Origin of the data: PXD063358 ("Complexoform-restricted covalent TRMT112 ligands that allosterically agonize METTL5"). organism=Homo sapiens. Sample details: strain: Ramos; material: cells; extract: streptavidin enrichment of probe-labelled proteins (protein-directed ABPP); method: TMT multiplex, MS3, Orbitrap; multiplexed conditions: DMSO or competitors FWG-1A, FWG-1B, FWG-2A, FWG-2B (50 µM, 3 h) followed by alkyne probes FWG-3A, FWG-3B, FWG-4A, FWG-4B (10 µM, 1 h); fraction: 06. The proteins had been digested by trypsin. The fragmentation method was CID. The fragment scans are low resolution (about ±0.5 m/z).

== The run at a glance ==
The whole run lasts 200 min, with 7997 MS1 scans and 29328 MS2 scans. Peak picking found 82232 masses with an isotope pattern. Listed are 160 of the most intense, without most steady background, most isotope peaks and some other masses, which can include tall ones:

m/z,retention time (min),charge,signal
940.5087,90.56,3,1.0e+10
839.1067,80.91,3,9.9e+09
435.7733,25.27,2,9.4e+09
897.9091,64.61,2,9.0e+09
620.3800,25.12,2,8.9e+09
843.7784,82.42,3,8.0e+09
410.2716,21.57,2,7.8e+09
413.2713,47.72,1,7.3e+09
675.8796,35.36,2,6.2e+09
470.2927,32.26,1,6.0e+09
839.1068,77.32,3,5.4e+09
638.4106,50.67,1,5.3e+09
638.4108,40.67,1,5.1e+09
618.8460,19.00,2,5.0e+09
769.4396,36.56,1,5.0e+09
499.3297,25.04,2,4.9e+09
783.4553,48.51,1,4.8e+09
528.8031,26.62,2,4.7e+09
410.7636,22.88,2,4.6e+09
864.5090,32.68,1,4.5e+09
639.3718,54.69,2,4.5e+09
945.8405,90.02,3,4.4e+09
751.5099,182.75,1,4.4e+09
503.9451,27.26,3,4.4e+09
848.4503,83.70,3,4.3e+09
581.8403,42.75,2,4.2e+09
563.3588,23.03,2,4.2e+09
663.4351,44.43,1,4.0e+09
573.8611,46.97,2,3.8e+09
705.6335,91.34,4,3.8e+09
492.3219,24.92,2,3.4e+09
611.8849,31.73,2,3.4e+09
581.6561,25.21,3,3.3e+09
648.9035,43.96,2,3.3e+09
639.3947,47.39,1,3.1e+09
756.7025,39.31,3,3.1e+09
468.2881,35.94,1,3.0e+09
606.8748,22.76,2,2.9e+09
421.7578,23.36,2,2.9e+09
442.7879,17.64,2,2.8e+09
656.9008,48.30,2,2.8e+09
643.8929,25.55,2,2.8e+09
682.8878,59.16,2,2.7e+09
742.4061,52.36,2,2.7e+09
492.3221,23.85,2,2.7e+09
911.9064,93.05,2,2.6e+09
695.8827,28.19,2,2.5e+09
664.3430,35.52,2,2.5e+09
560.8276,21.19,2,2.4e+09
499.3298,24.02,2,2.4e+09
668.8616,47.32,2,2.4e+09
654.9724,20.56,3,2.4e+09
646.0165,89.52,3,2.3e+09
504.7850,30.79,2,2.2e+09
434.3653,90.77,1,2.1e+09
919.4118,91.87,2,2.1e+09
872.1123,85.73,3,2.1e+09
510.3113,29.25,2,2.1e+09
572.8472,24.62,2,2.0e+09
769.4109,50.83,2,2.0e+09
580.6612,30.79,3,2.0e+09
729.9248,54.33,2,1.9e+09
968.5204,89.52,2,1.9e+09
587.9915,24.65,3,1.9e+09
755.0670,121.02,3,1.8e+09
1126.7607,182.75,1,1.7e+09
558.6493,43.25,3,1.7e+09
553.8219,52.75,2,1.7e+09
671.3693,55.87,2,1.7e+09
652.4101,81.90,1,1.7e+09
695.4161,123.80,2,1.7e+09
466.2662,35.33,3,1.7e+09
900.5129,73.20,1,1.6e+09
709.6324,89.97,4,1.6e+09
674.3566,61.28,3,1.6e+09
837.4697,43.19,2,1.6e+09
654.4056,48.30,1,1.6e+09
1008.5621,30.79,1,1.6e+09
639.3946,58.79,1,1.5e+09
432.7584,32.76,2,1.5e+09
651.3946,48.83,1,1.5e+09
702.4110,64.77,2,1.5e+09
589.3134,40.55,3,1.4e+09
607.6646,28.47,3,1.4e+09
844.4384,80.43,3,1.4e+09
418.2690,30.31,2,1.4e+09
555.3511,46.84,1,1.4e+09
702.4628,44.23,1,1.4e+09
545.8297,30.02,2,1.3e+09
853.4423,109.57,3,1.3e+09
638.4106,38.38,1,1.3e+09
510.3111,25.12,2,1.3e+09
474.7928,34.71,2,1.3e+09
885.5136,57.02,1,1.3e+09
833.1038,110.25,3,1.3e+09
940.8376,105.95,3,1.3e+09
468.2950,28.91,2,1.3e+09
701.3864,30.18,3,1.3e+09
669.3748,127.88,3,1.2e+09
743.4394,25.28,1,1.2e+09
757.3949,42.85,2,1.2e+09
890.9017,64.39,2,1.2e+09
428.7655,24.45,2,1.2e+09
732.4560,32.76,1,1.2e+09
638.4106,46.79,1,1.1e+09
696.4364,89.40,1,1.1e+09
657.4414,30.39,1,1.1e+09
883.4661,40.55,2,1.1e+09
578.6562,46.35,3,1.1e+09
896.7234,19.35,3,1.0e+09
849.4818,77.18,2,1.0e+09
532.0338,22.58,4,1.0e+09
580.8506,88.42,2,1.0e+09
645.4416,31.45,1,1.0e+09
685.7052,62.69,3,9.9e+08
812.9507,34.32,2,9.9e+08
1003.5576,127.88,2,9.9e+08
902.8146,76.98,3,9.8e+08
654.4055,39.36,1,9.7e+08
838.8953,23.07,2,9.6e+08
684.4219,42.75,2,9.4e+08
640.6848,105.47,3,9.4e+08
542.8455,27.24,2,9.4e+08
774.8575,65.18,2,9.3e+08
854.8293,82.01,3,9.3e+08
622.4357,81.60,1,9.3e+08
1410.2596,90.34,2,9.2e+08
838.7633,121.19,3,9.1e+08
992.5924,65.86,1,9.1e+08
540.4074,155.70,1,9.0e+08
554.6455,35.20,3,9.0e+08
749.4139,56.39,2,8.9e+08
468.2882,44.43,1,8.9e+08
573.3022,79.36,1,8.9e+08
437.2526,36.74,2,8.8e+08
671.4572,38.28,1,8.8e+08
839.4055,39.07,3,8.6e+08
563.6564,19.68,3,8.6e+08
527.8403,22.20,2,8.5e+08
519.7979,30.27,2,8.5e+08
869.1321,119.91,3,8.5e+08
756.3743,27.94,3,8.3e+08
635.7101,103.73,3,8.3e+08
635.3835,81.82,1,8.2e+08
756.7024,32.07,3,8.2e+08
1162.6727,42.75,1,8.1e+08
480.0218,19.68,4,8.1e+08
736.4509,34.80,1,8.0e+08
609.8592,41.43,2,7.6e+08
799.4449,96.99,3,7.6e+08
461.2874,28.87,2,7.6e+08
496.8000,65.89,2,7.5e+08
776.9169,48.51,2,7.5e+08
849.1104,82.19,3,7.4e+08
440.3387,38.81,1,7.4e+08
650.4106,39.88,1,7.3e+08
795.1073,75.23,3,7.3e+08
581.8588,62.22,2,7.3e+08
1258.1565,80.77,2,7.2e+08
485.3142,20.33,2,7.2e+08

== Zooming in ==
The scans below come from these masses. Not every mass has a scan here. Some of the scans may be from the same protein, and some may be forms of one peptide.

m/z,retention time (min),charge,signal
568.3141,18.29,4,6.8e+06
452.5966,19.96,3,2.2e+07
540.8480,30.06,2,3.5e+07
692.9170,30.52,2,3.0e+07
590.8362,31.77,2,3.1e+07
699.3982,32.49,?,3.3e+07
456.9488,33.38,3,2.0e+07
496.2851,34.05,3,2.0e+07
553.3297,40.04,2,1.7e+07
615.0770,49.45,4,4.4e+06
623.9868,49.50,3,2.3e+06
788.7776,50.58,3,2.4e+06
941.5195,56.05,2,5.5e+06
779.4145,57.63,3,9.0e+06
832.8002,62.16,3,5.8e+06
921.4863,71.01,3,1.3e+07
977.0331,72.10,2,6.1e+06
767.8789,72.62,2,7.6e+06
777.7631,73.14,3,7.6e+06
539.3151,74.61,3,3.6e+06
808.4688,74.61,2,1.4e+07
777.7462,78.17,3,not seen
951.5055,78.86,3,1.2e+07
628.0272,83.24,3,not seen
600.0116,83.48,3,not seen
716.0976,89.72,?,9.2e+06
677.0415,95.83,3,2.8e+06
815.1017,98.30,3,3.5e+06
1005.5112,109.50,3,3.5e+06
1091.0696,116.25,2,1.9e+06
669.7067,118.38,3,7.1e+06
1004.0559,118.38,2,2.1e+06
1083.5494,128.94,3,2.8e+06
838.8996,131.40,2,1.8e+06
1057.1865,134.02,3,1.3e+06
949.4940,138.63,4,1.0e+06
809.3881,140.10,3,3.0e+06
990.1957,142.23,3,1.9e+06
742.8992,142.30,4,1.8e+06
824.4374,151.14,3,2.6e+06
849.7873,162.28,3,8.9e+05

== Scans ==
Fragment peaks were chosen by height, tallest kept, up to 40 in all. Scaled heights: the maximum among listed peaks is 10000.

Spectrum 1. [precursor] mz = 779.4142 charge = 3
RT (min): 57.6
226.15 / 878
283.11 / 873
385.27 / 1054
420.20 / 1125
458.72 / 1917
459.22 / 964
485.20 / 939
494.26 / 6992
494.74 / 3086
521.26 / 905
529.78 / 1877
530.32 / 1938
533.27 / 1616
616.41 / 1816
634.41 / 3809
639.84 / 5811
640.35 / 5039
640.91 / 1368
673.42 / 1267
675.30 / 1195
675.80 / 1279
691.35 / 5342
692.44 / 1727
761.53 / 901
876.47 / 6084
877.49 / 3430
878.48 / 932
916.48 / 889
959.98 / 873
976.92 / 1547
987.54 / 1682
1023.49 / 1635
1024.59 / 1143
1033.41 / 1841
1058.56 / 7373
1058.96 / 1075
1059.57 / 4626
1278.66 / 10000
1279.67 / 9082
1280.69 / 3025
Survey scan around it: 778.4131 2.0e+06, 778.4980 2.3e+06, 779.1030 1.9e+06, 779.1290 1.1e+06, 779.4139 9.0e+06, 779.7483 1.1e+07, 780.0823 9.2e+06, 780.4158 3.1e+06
Best hit: [TMTpro]-DITGPQAAPSAFPHQELPR (0.99)
Marked peaks: y3 385.27; b1 420.20; b6^2+ 458.72; b7^2+ 494.26; b8^2+ 529.78; b2 533.27; b3-H2O 616.41; b3 634.41; y11^2+ 639.84; b4-H2O 673.42; y12^2+ 675.80; b4 691.35; b4 M+1 692.44; y7 876.47; y7 M+1 877.49; b6 916.48; b16^2+ 976.92; b7 987.54; y8 1023.49; y8 M+1 1024.59; b17^2+ 1033.41; b8 1058.56; y11 1278.66; y11 M+1 1279.67

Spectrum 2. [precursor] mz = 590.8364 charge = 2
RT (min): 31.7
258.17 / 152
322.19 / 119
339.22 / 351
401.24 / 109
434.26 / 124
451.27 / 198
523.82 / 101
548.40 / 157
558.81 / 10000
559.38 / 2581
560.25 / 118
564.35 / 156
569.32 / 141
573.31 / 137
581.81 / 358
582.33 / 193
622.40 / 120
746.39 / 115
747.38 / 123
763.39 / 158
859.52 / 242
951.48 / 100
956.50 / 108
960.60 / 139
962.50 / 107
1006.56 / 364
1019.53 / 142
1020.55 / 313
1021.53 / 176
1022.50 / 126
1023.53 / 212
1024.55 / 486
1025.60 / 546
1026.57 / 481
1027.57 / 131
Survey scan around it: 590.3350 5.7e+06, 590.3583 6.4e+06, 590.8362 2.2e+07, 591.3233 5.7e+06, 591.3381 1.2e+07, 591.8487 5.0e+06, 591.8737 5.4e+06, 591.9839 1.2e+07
Best hit: [TMTpro]-AQILEM[Oxidation]R (0.65); [TMTpro]-AQLLEM[Oxidation]R (0.25)
Marked peaks (best match): y5^2+ 339.22; precursor-H2O^2+ 581.81; b5 859.52; b6 1006.56

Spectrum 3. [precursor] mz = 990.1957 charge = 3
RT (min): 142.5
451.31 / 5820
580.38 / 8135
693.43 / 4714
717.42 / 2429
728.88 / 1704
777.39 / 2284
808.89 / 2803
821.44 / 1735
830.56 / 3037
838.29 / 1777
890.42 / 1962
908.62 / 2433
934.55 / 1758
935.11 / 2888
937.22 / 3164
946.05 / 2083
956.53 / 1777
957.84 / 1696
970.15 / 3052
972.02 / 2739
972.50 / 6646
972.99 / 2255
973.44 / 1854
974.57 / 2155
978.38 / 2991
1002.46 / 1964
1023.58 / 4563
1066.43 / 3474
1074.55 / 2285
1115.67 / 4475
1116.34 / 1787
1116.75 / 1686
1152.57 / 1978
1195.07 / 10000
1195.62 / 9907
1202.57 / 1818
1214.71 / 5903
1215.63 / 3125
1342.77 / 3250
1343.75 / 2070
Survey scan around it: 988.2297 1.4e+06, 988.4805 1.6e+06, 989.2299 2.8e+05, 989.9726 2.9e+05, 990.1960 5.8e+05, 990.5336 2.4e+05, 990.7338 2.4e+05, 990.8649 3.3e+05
Best hit: [TMTpro]-AVELLGDIVQNC[Carbamidomethyl]SLEDSQIEK[TMTpro] (0.99)
Marked peaks: y1 451.31; y2 580.38; y3 693.43; b4 717.42; b11^2+ 728.88; b12^2+ 808.89; y4 821.44; b5 830.56; y5 908.62; a7 974.57; b7 1002.46; y6 1023.58; b17^2+ 1074.55; b8 1115.67; y7 1152.57; b19^2+ 1195.07; b9 1214.71; b9 M+1 1215.63; b10 1342.77; b10 M+1 1343.75

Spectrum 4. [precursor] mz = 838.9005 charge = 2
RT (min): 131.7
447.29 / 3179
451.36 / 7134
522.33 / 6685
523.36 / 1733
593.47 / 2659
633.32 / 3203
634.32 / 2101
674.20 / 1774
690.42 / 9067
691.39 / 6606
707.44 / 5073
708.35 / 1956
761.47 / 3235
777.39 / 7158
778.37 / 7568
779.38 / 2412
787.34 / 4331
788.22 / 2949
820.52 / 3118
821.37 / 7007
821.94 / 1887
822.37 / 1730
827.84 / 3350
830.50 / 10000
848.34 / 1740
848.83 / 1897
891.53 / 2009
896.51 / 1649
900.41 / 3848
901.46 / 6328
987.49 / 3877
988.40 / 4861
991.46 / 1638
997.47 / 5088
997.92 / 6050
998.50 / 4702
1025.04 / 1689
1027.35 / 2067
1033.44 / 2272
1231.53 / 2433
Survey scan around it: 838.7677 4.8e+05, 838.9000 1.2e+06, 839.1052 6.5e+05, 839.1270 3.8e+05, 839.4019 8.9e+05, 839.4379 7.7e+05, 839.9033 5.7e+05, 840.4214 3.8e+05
Best hit: no confident match

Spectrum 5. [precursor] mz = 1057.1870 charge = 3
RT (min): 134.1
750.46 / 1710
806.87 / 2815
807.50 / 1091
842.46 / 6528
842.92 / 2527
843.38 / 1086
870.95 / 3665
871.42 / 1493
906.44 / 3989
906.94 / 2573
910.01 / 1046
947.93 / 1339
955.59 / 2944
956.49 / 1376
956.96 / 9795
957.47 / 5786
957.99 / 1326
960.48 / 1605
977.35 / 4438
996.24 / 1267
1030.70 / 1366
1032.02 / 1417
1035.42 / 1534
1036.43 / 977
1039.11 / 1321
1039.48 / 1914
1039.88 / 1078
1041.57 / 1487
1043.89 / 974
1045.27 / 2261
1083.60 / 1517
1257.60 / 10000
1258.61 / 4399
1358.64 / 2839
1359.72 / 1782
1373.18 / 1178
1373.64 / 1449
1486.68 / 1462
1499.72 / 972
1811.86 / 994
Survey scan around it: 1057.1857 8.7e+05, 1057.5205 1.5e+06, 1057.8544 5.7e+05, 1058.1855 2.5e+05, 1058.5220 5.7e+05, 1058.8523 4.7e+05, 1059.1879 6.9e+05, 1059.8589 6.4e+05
Best hit: [TMTpro]-YNFLLQEDGDLAGATPEAPAAAATATTGE (0.90)
Marked peaks: b10^2+ 750.46; b4 842.46; b13^2+ 870.95; b14^2+ 906.44; b15-H2O^2+ 947.93; b5 955.59; b5 M+1 956.49; b15^2+ 956.96; y11 960.48; b6 1083.60; y14 1257.60; y14 M+1 1258.61; y15 1358.64; y15 M+1 1359.72; b25-H2O^2+ 1373.18; y17 1486.68; b10 1499.72; b14 1811.86

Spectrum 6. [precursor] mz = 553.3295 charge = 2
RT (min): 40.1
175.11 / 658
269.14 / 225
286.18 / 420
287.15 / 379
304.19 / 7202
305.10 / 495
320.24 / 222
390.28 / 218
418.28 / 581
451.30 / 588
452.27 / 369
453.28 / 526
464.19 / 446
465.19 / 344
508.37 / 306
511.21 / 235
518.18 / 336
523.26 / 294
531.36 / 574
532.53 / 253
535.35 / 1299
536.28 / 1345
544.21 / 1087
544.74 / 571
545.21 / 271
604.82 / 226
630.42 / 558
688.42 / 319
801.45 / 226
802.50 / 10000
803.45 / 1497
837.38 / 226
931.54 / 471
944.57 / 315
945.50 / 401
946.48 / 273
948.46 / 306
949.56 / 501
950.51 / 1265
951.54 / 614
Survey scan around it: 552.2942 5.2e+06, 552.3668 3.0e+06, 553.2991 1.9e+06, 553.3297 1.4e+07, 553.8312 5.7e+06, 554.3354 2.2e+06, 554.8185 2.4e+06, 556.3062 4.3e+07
Best hit: [TMTpro]-LLVGDER (0.95)
Marked peaks: y1 175.11; y2-H2O 286.18; y2 304.19; a1 390.28; b1 418.28; b2 531.36; b2 M+1 532.53; precursor-H2O^2+ 544.21; b3 630.42; y6 688.42; b5 802.50; b5 M+1 803.45; b6 931.54

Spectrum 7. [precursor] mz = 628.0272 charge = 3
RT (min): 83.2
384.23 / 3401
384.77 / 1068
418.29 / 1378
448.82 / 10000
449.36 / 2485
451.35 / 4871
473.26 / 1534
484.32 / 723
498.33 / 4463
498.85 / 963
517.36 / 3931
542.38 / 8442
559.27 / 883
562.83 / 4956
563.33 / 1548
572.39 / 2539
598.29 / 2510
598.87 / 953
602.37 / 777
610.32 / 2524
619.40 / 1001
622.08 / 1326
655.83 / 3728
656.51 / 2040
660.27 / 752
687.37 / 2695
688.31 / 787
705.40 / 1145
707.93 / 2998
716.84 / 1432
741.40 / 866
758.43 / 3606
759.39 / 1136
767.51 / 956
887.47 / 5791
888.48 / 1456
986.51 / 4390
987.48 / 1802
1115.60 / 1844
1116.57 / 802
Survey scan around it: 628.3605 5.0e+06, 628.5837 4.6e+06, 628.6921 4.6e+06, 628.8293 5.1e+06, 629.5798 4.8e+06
Best hit: [TMTpro]-IVLHEVEADVAQVR (0.99)
Marked peaks: y3-H2O or b4^2+ 384.23; b1 418.29; b5^2+ 448.82; y4 473.26; b6^2+ 498.33; b2 517.36; b7^2+ 562.83; y5 572.39; b8^2+ 598.29; a3 602.37; precursor-H2O^3+ 622.08; b9^2+ 655.83; y6 687.37; y6 M+1 688.31; b10^2+ 705.40; b11^2+ or y7-NH3 741.40; y7 758.43; y7 M+1 759.39; b4 767.51; y8 887.47; y8 M+1 888.48; y9 986.51; y9 M+1 987.48; y10 1115.60; y10 M+1 1116.57

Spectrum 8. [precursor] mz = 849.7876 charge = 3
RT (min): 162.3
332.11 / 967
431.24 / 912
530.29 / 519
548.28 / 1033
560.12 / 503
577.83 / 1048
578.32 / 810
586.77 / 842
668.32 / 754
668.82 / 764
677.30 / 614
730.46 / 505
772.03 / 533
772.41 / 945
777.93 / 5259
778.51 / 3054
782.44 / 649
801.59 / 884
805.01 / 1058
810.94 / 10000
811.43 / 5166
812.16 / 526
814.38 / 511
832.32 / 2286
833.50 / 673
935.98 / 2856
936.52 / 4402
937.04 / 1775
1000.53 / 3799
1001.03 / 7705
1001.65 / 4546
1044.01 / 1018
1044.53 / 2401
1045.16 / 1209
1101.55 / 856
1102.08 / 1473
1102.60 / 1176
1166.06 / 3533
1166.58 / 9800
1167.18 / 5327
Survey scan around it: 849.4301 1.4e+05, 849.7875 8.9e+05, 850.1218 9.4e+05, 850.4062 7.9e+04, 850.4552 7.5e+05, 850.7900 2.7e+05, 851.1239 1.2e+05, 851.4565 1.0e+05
Best hit: [TMTpro]-QLAILDTLYEVHGLESDEVV (0.90)
Marked peaks: y5 548.28; y6 677.30; b4 730.46; y7-H2O 772.41; b11^2+ 782.44; b14^2+ 936.52; b15^2+ 1001.03; y18^2+ 1001.65; b16^2+ 1044.53; b17^2+ 1102.08; b18^2+ 1166.58

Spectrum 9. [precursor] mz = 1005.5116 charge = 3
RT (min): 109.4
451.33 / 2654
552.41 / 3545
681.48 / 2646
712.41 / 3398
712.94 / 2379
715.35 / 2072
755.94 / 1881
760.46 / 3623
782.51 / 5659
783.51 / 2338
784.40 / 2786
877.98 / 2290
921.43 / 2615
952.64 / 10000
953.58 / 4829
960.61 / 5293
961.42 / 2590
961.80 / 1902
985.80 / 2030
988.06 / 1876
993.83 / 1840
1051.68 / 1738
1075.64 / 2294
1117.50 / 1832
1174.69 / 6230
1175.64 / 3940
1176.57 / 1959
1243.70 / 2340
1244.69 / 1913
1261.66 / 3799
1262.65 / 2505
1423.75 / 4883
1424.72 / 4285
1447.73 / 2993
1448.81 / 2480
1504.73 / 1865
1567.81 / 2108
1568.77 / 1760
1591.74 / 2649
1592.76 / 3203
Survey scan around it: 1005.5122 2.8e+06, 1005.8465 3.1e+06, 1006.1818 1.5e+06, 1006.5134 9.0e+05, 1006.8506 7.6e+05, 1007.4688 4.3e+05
Best hit: [TMTpro]-GDSPVTVDVSWGSPDC[Carbamidomethyl]VGLTETK[TMTpro] (0.99)
Marked peaks: y1 451.33; y2 552.41; y3 681.48; y10^2+ 712.41; b11-H2O^2+ 715.35; y11^2+ 755.94; b5 760.46; y4 782.51; y4 M+1 783.51; y12^2+ 784.40; y14^2+ 921.43; y6 952.64; y6 M+1 953.58; b7 960.61; b7 M+1 961.42; y7 1051.68; b8 1075.64; b19^2+ 1117.50; b9 1174.69; b9 M+1 1175.64; b10-H2O 1243.70; b10-H2O M+1 1244.69; b10 1261.66; b10 M+1 1262.65; y10 1423.75; y10 M+1 1424.72; b11 1447.73; b11 M+1 1448.81; b12 1504.73; y12 1567.81; y12 M+1 1568.77; b13 1591.74; b13 M+1 1592.76

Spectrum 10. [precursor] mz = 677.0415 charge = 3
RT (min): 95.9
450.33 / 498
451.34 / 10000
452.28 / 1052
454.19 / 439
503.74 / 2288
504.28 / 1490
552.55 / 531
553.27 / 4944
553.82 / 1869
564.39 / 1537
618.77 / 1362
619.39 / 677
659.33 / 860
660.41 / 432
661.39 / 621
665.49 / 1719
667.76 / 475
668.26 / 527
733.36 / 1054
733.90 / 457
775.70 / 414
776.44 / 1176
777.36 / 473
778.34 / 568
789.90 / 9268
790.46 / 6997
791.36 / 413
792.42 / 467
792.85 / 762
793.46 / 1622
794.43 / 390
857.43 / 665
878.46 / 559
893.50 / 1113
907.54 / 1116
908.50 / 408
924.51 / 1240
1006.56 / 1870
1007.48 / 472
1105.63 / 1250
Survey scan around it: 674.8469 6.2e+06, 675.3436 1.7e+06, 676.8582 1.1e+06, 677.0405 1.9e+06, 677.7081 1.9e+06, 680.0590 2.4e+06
Best hit: [TMTpro]-STEGVDIVMDNLK[TMTpro] (0.99)
Marked peaks: y1 451.34; y1 M+1 452.28; b8^2+ 553.27; y2 564.39; b9^2+ 618.77; b11^2+ 733.36; y4-NH3 776.44; y4-NH3 M+1 777.36; b5 778.34; b12^2+ 789.90; y4 793.46; y4 M+1 794.43; b6 893.50; y5-NH3 907.54; y5-NH3 M+1 908.50; y5 924.51; b7 1006.56; b7 M+1 1007.48; b8 1105.63

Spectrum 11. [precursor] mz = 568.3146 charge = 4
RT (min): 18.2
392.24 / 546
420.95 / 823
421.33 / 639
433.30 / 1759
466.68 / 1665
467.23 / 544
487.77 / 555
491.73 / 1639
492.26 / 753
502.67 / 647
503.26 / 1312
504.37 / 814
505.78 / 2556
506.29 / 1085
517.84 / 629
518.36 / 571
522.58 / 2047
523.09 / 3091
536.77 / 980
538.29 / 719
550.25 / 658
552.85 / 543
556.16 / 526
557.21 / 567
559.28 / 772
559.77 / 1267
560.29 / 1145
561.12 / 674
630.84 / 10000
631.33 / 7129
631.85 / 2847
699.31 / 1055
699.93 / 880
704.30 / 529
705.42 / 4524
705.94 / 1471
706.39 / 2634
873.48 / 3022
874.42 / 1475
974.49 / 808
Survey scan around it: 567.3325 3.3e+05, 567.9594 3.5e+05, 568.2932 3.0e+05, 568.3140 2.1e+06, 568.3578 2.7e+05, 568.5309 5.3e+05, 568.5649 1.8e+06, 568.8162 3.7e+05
Best hit: [TMTpro]-SPSEPAHPEATTPGK[TMTpro]R (0.90)
Marked peaks: b1 392.24; y9^3+ 420.95; y10^3+ 466.68; b7^2+ 505.78; y7^2+ 517.84; y12^3+ 523.09; y9^2+ 630.84; y10^2+ 699.31; b4 705.42; b6 873.48; b6 M+1 874.42

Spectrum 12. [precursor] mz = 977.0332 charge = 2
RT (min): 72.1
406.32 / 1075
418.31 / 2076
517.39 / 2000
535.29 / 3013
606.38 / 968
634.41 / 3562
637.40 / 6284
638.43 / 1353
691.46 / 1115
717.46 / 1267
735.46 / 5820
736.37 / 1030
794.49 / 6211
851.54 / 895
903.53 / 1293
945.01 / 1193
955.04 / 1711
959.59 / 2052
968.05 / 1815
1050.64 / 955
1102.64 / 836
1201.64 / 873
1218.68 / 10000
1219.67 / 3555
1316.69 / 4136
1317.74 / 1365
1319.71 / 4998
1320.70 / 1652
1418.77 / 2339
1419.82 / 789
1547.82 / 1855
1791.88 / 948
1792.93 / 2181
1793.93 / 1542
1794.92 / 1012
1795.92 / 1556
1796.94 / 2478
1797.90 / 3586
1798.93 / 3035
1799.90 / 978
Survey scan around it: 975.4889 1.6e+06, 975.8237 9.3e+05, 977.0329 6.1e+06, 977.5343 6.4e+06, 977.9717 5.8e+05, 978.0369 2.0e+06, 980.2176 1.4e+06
Best hit: [TMTpro]-TEVTPAAQVDVLYSR (0.99)
Marked peaks: b1 406.32; b2-H2O 517.39; b2 535.29; a3 606.38; b3 634.41; y5 637.40; y5 M+1 638.43; b4-H2O 717.46; b4 735.46; b4 M+1 736.37; y7 851.54; b6 903.53; precursor-H2O^2+ 968.05; y9 1050.64; b8 1102.64; b9 or y11-NH3 1201.64; y11 1218.68; y11 M+1 1219.67; b10 1316.69; b10 M+1 1317.74; y12 1319.71; y12 M+1 1320.70; y13 1418.77; y13 M+1 1419.82; y14 1547.82

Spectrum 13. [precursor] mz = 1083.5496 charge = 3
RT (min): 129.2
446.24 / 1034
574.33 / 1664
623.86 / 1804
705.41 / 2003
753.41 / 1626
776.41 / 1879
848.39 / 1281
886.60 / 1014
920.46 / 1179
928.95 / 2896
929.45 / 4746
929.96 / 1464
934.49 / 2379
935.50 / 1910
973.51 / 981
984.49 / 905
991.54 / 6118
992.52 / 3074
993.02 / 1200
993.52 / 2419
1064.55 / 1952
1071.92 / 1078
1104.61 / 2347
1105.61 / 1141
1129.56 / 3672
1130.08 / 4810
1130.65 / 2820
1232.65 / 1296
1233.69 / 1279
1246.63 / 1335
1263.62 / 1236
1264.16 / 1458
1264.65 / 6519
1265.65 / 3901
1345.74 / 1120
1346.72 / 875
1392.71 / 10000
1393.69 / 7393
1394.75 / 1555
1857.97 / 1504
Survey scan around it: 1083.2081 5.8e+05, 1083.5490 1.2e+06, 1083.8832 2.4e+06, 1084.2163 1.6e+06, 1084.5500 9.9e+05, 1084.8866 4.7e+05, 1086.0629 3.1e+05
Best hit: [TMTpro]-GAASEQSETVQPGDEILQLGGTAMQGLTR (0.99)
Marked peaks: y4 446.24; y5 574.33; y6 705.41; y7 776.41; b6 848.39; y18-NH3^2+ or y18-H2O^2+ 920.46; y18^2+ 929.45; y9 934.49; y10-H2O 973.51; y19-NH3^2+ or y19-H2O^2+ 984.49; y10 991.54; y10 M+1 992.52; y19^2+ 993.02; b8 1064.55; y11 1104.61; y11 M+1 1105.61; b19^2+ 1129.56; y12 1232.65; b10-H2O 1246.63; b23-H2O^2+ 1263.62; b10 1264.65; b10 M+1 1265.65; y13 1345.74; y13 M+1 1346.72; b11 1392.71; b11 M+1 1393.69

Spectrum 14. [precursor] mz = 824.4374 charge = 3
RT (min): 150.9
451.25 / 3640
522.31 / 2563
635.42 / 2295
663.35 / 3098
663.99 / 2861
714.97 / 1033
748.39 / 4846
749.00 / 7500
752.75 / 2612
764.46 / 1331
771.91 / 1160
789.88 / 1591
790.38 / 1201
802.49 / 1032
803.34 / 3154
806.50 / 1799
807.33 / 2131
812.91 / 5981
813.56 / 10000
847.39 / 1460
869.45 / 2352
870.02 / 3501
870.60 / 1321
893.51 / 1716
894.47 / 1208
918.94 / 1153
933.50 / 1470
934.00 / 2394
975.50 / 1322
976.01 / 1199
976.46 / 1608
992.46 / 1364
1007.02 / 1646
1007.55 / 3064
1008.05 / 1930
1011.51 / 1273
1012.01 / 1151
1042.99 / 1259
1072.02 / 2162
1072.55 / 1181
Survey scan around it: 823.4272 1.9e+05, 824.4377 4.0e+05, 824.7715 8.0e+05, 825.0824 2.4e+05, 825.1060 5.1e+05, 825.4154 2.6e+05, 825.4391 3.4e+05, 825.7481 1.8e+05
Best hit: TDLEM[Oxidation]QIEGLK[TMTpro]EELAYLR (0.99)
Marked peaks: y3 451.25; y4 522.31; y5 635.42; y8^2+ 663.35; y10^2+ 748.39; y16^3+ 752.75; y6 764.46; b11^2+ 789.88; y11^2+ 812.91; b7 847.39; y12^2+ 869.45; y7 893.51; y7 M+1 894.47; b13^2+ 918.94; y13^2+ 934.00; b14^2+ 975.50; b8 976.46; y14^2+ 1007.55; b15^2+ 1011.51

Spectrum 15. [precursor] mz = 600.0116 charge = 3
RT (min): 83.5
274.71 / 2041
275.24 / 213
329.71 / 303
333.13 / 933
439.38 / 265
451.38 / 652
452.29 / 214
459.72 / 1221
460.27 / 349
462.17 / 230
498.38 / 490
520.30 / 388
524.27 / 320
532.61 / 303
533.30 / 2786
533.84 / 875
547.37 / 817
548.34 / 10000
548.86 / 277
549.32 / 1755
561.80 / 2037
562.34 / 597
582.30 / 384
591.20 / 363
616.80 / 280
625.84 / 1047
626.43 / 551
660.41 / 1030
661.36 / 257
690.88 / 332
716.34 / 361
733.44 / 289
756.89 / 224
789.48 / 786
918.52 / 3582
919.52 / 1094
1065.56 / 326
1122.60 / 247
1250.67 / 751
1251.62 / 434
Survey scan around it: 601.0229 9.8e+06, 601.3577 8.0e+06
Best hit: [TMTpro]-ELIEEFGQPK[TMTpro] (0.99)
Marked peaks: y2^2+ 274.71; y1 451.38; y1 M+1 452.29; b5^2+ 459.72; b6-H2O^2+ 524.27; b6^2+ 533.30; b2 547.37; y2 548.34; b7^2+ 561.80; b8-H2O^2+ 616.80; b8^2+ 625.84; b3 660.41; b3 M+1 661.36; y4-NH3 716.34; y4 733.44; b4 789.48; b5 918.52; b5 M+1 919.52; b6 1065.56; b7 1122.60; b8 1250.67

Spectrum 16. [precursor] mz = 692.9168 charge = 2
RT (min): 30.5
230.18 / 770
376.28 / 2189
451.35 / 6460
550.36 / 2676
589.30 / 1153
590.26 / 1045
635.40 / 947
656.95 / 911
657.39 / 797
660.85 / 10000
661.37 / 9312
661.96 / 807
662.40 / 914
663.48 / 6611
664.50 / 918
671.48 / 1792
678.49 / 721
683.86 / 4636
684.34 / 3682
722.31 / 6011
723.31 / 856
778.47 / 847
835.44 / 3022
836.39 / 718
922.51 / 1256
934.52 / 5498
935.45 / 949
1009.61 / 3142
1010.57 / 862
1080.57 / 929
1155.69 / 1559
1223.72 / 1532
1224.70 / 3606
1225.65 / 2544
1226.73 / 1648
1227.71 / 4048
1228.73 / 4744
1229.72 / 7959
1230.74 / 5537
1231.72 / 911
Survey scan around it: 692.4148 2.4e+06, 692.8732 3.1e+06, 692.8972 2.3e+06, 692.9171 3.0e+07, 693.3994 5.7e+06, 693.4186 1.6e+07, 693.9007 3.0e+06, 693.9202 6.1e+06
Best hit: [TMTpro]-ASGSDIVK[TMTpro] (0.99)
Marked peaks: b1 376.28; y1 451.35; y2 550.36; b4-H2O 589.30; y3 663.48; y3 M+1 664.50; precursor-H2O^2+ 683.86; b5 722.31; b5 M+1 723.31; y4 778.47; b6 835.44; b6 M+1 836.39; y6 922.51; b7 934.52; b7 M+1 935.45; y7 1009.61; y7 M+1 1010.57

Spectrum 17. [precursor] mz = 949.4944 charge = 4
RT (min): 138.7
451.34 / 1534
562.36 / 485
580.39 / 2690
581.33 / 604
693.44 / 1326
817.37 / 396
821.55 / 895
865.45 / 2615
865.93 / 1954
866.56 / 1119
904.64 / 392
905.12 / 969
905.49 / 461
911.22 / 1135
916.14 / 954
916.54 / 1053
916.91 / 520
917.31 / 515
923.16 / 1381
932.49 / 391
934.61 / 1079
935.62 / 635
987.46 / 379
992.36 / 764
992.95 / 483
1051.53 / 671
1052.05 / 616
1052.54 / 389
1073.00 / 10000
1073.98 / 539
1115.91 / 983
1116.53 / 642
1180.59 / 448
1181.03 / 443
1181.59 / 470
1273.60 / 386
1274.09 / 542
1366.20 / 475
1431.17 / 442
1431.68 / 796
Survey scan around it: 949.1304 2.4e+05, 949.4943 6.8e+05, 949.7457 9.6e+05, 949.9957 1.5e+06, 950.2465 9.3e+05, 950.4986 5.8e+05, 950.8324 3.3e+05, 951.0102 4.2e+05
Best hit: [TMTpro]-ELNTLC[Carbamidomethyl]SELHVEPFQEEGETTILQLEK[TMTpro] (0.90)
Marked peaks: y1 451.34; y2-H2O 562.36; y2 580.39; y2 M+1 581.33; y3 693.44; y4 821.55; b12^2+ 865.45; b13-H2O^2+ 905.12; y5-H2O 916.54; y5 934.61; y5 M+1 935.62; b14^2+ 987.46; b15^2+ 1051.53; b16^2+ 1116.53; b17^2+ 1180.59; b19^2+ 1274.09; b22^2+ 1431.68

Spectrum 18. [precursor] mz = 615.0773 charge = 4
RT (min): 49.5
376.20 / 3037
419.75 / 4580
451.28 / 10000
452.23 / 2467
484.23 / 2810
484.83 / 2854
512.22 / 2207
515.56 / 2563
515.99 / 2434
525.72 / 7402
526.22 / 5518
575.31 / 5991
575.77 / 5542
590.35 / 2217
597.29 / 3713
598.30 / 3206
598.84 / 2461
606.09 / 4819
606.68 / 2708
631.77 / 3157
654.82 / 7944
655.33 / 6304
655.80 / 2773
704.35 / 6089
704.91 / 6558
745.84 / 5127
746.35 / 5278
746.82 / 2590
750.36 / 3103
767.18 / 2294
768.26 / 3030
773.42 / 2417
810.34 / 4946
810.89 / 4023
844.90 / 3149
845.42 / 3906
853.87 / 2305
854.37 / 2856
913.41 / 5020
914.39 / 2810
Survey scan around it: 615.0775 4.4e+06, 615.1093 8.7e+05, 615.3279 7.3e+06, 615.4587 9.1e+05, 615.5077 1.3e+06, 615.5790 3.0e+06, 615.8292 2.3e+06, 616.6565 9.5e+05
Best hit: [TMTpro]-ETGGTYHVILDESHYK[TMTpro] (0.99)
Marked peaks: y1 451.28; y1 M+1 452.23; y5^2+ 484.23; b7^2+ 525.72; b8^2+ 575.31; b9^2+ 631.77; y8^2+ 654.82; y9^2+ 704.35; b11^2+ 746.35; b5 750.36; y10^2+ 773.42; b12^2+ 810.34; b13^2+ 853.87; b6 913.41; b6 M+1 914.39

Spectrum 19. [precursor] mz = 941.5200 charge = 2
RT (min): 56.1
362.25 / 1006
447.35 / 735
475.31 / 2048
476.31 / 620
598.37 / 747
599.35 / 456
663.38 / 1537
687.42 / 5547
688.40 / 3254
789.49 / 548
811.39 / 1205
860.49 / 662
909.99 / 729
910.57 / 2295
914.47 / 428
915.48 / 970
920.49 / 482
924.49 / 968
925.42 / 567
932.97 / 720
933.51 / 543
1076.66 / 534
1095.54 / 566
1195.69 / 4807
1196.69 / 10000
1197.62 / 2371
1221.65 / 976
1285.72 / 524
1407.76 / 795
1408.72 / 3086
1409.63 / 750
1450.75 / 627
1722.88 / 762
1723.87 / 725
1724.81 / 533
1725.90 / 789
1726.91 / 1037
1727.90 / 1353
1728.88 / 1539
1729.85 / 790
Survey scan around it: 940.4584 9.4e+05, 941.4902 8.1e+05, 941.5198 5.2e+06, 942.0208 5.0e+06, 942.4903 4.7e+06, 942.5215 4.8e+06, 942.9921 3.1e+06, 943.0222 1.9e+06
Best hit: [TMTpro]-GLPDPALSTQPAPASR (0.90)
Marked peaks: b1 362.25; a2 447.35; b2 475.31; b2 M+1 476.31; y6 598.37; b4 687.42; b4 M+1 688.40; y9 914.47; y12 1195.69; y14 1407.76

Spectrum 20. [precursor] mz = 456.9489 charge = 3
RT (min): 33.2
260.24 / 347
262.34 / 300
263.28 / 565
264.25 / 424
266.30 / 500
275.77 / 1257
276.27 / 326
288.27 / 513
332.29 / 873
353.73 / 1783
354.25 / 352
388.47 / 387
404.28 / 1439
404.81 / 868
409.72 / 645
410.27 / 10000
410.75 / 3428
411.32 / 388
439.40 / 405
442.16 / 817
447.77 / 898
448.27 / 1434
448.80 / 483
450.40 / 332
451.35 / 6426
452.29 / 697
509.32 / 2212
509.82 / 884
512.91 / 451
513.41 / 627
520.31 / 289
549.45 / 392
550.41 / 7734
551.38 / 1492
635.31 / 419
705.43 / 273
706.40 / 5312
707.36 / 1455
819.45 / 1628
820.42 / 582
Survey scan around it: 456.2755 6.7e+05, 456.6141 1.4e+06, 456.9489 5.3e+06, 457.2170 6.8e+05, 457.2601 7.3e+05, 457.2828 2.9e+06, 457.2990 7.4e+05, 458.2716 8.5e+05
Best hit: [TMTpro]-NESALVK[TMTpro] (0.80); [TMTpro]-DTANLVK[TMTpro] (0.05)
Marked peaks (best match): y2^2+ 275.77; y3^2+ 332.29; b4^2+ 353.73; b5^2+ 410.27; y1 451.35; y1 M+1 452.29; a2 520.31; y2 550.41; y2 M+1 551.38; b3 635.31; b4 706.40; b4 M+1 707.36; b5 819.45; b5 M+1 820.42

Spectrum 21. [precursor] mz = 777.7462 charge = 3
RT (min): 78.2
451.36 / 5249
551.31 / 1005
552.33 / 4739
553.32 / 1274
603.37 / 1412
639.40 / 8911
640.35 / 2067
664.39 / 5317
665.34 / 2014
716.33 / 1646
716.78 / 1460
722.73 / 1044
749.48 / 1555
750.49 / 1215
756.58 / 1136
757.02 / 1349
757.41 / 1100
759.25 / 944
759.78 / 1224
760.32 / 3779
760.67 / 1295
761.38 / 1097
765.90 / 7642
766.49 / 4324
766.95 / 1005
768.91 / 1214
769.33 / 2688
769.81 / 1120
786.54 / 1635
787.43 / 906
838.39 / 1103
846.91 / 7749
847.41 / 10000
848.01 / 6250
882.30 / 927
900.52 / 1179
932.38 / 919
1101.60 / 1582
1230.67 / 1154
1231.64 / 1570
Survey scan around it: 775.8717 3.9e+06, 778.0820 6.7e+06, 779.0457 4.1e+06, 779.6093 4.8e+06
Best hit: [TMTpro]-TEEIPNLENSNFSTK[TMTpro] (0.99)
Marked peaks: y1 451.36; y7^2+ or b7^2+ 551.31; y2 552.33; y2 M+1 553.32; y3 639.40; y3 M+1 640.35; b3 664.39; b3 M+1 665.34; b10^2+ 716.33; a4 749.48; y11-H2O^2+ 768.91; y4 786.54; y4 M+1 787.43; b12^2+ 847.41; y5 900.52; y7 or b7 1101.60; y8 or b8 1230.67

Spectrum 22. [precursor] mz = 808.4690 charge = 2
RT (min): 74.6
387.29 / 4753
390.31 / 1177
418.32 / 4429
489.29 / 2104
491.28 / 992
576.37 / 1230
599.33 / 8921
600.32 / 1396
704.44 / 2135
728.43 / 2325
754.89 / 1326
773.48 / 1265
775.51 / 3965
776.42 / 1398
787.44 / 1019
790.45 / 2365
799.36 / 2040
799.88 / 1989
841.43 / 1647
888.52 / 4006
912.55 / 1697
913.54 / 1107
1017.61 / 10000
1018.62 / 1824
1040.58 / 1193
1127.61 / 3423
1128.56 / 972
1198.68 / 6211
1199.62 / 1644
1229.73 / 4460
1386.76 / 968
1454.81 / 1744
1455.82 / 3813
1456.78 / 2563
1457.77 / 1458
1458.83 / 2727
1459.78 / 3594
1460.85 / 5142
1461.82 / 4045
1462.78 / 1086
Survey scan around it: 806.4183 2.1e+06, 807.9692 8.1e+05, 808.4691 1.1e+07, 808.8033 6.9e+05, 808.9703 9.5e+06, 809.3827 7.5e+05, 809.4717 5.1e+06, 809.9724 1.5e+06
Best hit: [TMTpro]-LASQAIEPDVLR (0.99)
Marked peaks: y3 387.29; a1 390.31; b1 418.32; b2 489.29; b3 576.37; y5 599.33; y5 M+1 600.32; b4 704.44; y6 728.43; b5 775.51; b5 M+1 776.42; precursor-H2O^2+ 799.36; y7 841.43; b6 888.52; y8 912.55; y8 M+1 913.54; b7 1017.61; b7 M+1 1018.62; y9 1040.58; y10 1127.61; y10 M+1 1128.56; y11 1198.68; y11 M+1 1199.62; b9 1229.73

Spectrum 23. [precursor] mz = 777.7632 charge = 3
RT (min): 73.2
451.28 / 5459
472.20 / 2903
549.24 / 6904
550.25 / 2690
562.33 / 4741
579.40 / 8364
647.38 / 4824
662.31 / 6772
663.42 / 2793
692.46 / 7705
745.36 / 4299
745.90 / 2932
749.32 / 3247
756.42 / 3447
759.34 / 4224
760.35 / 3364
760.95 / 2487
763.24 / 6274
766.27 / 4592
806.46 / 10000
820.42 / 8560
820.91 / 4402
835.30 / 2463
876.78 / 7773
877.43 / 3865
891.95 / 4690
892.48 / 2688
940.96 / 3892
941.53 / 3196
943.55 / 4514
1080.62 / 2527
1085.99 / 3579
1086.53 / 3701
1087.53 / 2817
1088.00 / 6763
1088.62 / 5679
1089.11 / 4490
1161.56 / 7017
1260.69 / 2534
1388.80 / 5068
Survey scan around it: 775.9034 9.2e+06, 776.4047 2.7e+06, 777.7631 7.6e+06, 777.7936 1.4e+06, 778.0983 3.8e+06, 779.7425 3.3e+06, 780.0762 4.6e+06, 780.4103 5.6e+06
Best hit: [TMTpro]-EDLPSLSDVQHNIQK[TMTpro] (0.99)
Marked peaks: y1 451.28; y5^2+ 472.20; b2 549.24; b2 M+1 550.25; y2 579.40; b3 662.31; b3 M+1 663.42; y3 692.46; b4 759.34; b11^2+ 763.24; y4 806.46; b12^2+ 820.42; y12^2+ 835.30; b13^2+ 876.78; y13^2+ 891.95; b14^2+ 940.96; y5 943.55; b8 1161.56; b9 1260.69; b10 1388.80

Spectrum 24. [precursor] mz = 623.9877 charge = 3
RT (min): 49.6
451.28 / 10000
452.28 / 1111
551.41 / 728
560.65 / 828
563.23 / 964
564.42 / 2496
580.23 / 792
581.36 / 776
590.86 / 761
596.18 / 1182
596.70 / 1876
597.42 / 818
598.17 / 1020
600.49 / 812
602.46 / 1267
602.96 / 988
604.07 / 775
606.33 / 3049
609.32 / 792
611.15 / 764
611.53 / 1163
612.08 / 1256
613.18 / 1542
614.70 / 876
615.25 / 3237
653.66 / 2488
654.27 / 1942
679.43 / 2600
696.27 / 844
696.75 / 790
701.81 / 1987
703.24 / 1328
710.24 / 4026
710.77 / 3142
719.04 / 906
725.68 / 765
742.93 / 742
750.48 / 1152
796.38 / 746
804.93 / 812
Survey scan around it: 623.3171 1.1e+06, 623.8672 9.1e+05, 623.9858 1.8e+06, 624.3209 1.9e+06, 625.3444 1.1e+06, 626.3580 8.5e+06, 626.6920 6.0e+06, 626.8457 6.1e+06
Best hit: [TMTpro]-FC[Carbamidomethyl]YGC[Carbamidomethyl]QGELK[TMTpro] (0.70)
Marked peaks: y1 451.28; b6^2+ 560.65; y2 564.42; b7-H2O^2+ 580.23; b8^2+ 654.27; b9^2+ 710.77; y4 750.48

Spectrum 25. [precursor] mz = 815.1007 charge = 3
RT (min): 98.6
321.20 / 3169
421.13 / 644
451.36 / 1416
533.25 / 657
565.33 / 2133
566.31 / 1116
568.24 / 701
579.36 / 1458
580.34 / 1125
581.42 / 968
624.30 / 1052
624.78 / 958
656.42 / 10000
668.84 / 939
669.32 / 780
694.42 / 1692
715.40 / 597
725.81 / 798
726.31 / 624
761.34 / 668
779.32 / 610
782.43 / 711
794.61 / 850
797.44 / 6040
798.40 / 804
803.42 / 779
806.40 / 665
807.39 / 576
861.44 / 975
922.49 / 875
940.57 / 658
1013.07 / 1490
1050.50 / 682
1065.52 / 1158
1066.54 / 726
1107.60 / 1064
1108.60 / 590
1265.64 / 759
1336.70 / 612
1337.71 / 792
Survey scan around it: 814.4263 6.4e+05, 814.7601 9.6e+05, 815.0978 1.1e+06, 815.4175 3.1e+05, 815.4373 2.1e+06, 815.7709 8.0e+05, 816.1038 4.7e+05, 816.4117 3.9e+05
Best hit: [TMTpro]-EEGAGLGFSLAGGADLENK[TMTpro] (0.99)
Marked peaks: y1 451.36; b8^2+ 533.25; y2 565.33; b10-H2O^2+ 624.30; b11^2+ 668.84; y3 694.42; b13^2+ 725.81; b14^2+ 761.34; b6 861.44; y5 922.49; y7 1050.50; b8 1065.52; b8 M+1 1066.54; y8 1107.60; y8 M+1 1108.60; b10 1265.64; b11 1336.70

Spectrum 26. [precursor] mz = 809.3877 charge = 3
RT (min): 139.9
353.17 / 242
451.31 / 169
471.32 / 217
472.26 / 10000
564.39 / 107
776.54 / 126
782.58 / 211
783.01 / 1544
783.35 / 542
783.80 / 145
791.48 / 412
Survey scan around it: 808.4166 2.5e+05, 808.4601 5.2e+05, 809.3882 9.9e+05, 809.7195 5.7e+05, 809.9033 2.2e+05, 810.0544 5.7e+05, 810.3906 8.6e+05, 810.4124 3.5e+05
Best hit: [TMTpro]-AAAPARGGGGGGGGGGGC[Carbamidomethyl]SGSGSSASR at M+2 (0.60)
Marked peaks: y21-H2O^2+ 783.01

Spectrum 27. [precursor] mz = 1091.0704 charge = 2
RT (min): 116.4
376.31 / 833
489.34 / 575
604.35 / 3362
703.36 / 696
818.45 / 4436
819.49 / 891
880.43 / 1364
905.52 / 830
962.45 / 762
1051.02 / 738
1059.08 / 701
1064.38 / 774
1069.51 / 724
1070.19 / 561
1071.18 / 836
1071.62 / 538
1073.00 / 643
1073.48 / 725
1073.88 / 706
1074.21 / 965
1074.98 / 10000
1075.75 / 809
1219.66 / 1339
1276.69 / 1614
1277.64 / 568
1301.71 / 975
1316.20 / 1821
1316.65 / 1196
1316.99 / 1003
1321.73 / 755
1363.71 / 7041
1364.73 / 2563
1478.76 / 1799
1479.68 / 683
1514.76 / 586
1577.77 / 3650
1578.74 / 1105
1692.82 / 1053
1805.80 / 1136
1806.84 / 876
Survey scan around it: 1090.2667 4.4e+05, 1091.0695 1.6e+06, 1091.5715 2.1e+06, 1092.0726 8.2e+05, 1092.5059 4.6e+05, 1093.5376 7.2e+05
Best hit: [TMTpro]-ALDVDSGPLENVYESIR (0.99)
Marked peaks: b1 376.31; b2 489.34; b3 604.35; b4 703.36; b5 818.45; b5 M+1 819.49; y7 880.43; b6 905.52; b7 962.45; y10 1219.66; y11 1276.69; y11 M+1 1277.64; b10 1301.71; y12 1363.71; y12 M+1 1364.73; y13 1478.76; y13 M+1 1479.68; b12 1514.76; y14 1577.77; y14 M+1 1578.74; y15 1692.82; y16 1805.80

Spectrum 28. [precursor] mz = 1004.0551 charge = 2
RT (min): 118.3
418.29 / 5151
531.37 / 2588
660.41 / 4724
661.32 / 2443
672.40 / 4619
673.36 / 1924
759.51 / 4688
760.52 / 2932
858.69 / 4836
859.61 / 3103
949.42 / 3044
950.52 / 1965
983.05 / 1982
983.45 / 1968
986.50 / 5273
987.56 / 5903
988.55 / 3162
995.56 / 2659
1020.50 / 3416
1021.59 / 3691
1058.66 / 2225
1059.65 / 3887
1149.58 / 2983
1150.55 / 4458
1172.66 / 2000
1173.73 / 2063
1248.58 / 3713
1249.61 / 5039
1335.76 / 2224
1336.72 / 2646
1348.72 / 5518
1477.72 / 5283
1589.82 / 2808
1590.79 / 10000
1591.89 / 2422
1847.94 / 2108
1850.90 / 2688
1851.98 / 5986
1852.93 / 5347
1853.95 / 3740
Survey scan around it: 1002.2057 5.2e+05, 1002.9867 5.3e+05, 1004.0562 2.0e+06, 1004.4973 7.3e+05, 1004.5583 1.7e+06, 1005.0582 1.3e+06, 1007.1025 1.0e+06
Best hit: [TMTpro]-IIEVVEANYPETLGR (0.99)
Marked peaks: b1 418.29; b2 531.37; b3 660.41; b3 M+1 661.32; y6 672.40; y6 M+1 673.36; b4 759.51; b4 M+1 760.52; b5 858.69; b5 M+1 859.61; y8 949.42; y8 M+1 950.52; b6 987.56; b6 M+1 988.55; y9 1020.50; b7 1058.66; y10 1149.58; b8 1172.66; y11 1248.58; b9 1335.76; y14 1589.82

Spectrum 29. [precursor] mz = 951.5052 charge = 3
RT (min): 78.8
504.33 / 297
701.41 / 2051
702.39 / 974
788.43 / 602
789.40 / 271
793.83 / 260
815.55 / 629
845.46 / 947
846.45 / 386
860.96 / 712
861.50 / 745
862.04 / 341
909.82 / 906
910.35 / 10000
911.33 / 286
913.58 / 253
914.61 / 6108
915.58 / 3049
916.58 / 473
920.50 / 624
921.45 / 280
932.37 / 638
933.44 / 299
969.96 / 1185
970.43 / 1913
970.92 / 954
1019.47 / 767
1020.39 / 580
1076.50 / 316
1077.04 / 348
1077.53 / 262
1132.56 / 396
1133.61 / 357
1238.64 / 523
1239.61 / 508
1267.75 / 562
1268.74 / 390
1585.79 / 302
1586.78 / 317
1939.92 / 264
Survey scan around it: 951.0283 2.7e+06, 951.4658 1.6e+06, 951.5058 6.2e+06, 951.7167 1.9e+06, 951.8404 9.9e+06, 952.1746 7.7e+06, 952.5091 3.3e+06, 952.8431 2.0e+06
Best hit: [TMTpro]-GAAPTLVPQQPEQVLSSGSPAASEAR (0.90)
Marked peaks: b3 504.33; y7 701.41; y8 788.43; y8 M+1 789.40; b6 815.55; y9 845.46; y9 M+1 846.45; b14^2+ 860.96; b7 914.61; b7 M+1 915.58; y10 932.37; y10 M+1 933.44; y19^2+ 970.43; y11 1019.47; y11 M+1 1020.39; y12 1132.56; y12 M+1 1133.61; b10 1267.75; b10 M+1 1268.74; y16 1585.79; y16 M+1 1586.78

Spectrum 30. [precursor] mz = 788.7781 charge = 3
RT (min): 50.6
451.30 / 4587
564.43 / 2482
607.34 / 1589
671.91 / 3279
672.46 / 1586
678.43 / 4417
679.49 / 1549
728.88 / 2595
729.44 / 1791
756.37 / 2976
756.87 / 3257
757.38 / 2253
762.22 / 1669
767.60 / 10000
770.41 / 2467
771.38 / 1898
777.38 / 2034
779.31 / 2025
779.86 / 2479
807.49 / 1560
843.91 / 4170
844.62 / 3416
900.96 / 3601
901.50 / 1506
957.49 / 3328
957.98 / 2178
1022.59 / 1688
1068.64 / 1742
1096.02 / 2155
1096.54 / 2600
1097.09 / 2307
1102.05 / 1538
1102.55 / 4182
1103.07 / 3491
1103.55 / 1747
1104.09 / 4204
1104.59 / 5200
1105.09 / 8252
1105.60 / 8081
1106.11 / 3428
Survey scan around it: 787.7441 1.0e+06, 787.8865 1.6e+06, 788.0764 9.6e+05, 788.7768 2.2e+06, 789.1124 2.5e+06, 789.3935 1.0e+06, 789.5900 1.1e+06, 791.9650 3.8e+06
Best hit: [TMTpro]-EK[TMTpro]EFAENTENLK[TMTpro] (0.99)
Marked peaks: y1 451.30; y2 564.43; b5^2+ 607.34; b6^2+ 671.91; y3 678.43; y3 M+1 679.49; b7^2+ 728.88; b8-H2O^2+ 770.41; b8^2+ 779.86; y4 807.49; b9^2+ 843.91; b10^2+ 900.96; b11^2+ 957.49; y6 1022.59

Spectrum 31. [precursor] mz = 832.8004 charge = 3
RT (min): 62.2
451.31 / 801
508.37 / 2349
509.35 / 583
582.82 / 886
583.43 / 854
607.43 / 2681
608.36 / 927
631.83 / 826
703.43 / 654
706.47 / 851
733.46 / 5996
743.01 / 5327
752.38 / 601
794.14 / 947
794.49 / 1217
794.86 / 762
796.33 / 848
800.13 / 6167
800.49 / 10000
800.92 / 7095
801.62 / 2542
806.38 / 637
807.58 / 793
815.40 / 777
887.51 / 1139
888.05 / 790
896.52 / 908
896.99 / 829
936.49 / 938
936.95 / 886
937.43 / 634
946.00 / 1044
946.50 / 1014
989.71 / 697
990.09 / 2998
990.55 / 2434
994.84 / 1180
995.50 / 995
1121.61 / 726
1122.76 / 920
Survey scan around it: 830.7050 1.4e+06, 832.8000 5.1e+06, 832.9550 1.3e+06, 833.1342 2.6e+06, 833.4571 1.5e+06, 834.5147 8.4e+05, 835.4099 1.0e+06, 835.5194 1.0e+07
Best hit: [TMTpro]-K[TMTpro]AAS[Phospho]TDLGAGETVVGK[TMTpro] (0.70); [TMTpro]-K[TMTpro]AAST[Phospho]DLGAGETVVGK[TMTpro] (0.20)
Marked peaks (best match): y1 451.31; y2 508.37; y2 M+1 509.35; b6-H3PO4^2+ 582.82; y3 607.43; y3 M+1 608.36; b6^2+ 631.83; b9-H3PO4^2+ 703.43; y4 706.47; b9^2+ 752.38; precursor-H3PO4^3+ 800.49; y5 807.58; b13-H3PO4^2+ 896.99; y6 or b13-H2O^2+ 936.49; b14^2+ 995.50; y9 1121.61

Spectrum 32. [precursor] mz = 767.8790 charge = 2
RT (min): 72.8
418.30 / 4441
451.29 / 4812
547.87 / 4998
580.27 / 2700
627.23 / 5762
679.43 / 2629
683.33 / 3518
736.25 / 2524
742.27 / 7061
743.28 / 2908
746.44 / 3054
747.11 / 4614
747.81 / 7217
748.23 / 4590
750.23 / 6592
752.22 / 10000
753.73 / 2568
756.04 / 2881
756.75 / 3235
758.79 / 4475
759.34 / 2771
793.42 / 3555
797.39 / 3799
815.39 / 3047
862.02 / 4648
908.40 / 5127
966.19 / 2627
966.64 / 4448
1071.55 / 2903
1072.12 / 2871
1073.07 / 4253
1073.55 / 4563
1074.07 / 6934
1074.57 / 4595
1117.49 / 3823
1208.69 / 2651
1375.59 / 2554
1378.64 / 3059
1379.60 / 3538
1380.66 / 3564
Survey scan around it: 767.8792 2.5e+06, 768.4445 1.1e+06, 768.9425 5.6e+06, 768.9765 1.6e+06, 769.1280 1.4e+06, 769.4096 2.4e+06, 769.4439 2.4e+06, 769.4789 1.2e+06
Best hit: [TMTpro]-IFLDDEC[Carbamidomethyl]YR (0.90)
Marked peaks: b1 418.30; y4 627.23; y5 742.27; y5 M+1 743.28; precursor-H2O^2+ 758.79; b4 793.42; b5 908.40; y8 1117.49

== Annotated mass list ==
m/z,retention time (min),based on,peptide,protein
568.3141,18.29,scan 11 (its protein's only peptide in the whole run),[TMTpro]-SPSEPAHPEATTPGK[TMTpro]R,MPND (rests on one peptide)
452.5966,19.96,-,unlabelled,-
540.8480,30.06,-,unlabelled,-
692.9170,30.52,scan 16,[TMTpro]-ASGSDIVK[TMTpro],EDRF1
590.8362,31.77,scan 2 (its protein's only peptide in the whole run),[TMTpro]-AQILEM[Oxidation]R (I or L uncertain),SERPINB12 (or a close relative) (rests on one peptide)
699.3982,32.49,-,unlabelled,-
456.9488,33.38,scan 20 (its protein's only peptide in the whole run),[TMTpro]-NESALVK[TMTpro] (uncertain),"MTUS2, if the peptide is right (rests on one peptide)"
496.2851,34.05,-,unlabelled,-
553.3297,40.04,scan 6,[TMTpro]-LLVGDER,WDFY4
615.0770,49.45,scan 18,[TMTpro]-ETGGTYHVILDESHYK[TMTpro],GTF2H2C (or a close relative)
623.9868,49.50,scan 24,[TMTpro]-FC[Carbamidomethyl]YGC[Carbamidomethyl]QGELK[TMTpro] (uncertain),"GTF2H2C (or a close relative), if the peptide is right"
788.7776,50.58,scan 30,[TMTpro]-EK[TMTpro]EFAENTENLK[TMTpro],PLEKHA8
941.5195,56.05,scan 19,[TMTpro]-GLPDPALSTQPAPASR,IL16
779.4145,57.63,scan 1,[TMTpro]-DITGPQAAPSAFPHQELPR,LIME1
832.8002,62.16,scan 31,[TMTpro]-K[TMTpro]AAS[Phospho]TDLGAGETVVGK[TMTpro] (site uncertain),R3HDM1
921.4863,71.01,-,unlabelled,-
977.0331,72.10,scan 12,[TMTpro]-TEVTPAAQVDVLYSR,LIME1
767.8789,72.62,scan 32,[TMTpro]-IFLDDEC[Carbamidomethyl]YR,WDFY4
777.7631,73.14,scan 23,[TMTpro]-EDLPSLSDVQHNIQK[TMTpro],WDFY4
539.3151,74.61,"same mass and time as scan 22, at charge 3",[TMTpro]-LASQAIEPDVLR,WDFY4
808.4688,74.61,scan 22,[TMTpro]-LASQAIEPDVLR,WDFY4
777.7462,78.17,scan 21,[TMTpro]-TEEIPNLENSNFSTK[TMTpro],EDRF1
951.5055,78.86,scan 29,[TMTpro]-GAAPTLVPQQPEQVLSSGSPAASEAR,IL16
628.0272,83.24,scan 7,[TMTpro]-IVLHEVEADVAQVR,PLEKHA8 (or a close relative)
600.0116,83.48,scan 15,[TMTpro]-ELIEEFGQPK[TMTpro],EDRF1
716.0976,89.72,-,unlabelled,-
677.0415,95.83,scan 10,[TMTpro]-STEGVDIVMDNLK[TMTpro],WDFY4
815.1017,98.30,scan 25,[TMTpro]-EEGAGLGFSLAGGADLENK[TMTpro],IL16
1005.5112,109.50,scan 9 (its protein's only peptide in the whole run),[TMTpro]-GDSPVTVDVSWGSPDC[Carbamidomethyl]VGLTETK[TMTpro],STIM2 (rests on one peptide)
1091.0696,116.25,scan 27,[TMTpro]-ALDVDSGPLENVYESIR,LIME1
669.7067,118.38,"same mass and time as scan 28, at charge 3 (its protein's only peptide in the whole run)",[TMTpro]-IIEVVEANYPETLGR,SEC14L1 (rests on one peptide)
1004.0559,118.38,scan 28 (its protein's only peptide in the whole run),[TMTpro]-IIEVVEANYPETLGR,SEC14L1 (rests on one peptide)
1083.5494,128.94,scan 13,[TMTpro]-GAASEQSETVQPGDEILQLGGTAMQGLTR,IL16
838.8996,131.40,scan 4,unlabelled,-
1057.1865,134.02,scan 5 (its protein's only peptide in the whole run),[TMTpro]-YNFLLQEDGDLAGATPEAPAAAATATTGE,ZC3H7B (rests on one peptide)
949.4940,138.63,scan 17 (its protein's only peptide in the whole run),[TMTpro]-ELNTLC[Carbamidomethyl]SELHVEPFQEEGETTILQLEK[TMTpro],PRC1 (rests on one peptide)
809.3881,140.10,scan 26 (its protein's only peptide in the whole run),[TMTpro]-AAAPARGGGGGGGGGGGC[Carbamidomethyl]SGSGSSASR at M+2 (uncertain),"PI4KA, if the peptide is right (rests on one peptide)"
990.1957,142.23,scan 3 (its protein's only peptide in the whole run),[TMTpro]-AVELLGDIVQNC[Carbamidomethyl]SLEDSQIEK[TMTpro],UQCRC1 (rests on one peptide)
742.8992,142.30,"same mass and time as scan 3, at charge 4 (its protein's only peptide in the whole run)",[TMTpro]-AVELLGDIVQNC[Carbamidomethyl]SLEDSQIEK[TMTpro],UQCRC1 (rests on one peptide)
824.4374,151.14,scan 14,TDLEM[Oxidation]QIEGLK[TMTpro]EELAYLR,"KRT16 (or a close relative), a contaminant"
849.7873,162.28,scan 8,[TMTpro]-QLAILDTLYEVHGLESDEVV,PLEKHA8

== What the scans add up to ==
- Scans 1, 12 and 27: 3 peptides of Lck-interacting transmembrane adapter 1 (LIME1, Q9H400). These scans cover residues 109-127, 188-202 and 242-258 of its 295 residues.
- Scans 6, 10, 22, 23 and 32: 5 peptides of WD repeat- and FYVE domain-containing protein 4 (WDFY4, Q6ZS81). These scans cover residues 576-584, 912-923, 1673-1685, 2106-2120 and 3168-3174 of its 3184 residues.
- Scans 7, 8 and 30: 3 peptides of Pleckstrin homology domain-containing family A member 8 (PLEKHA8, Q96JA3). These scans cover residues 103-114, 385-398 and 500-519 of its 519 residues. 1 of the peptides could also come from a close relative.
- Scans 13, 19, 25 and 29: 4 peptides of Pro-interleukin-16 (IL16, Q14005). These scans cover residues 808-823, 890-915, 1119-1137 and 1269-1297 of its 1332 residues.
- Scans 15, 16 and 21: 3 peptides of Erythroid differentiation-related factor 1 (EDRF1, Q3B7T1). These scans cover residues 383-397, 426-433 and 1124-1133 of its 1238 residues.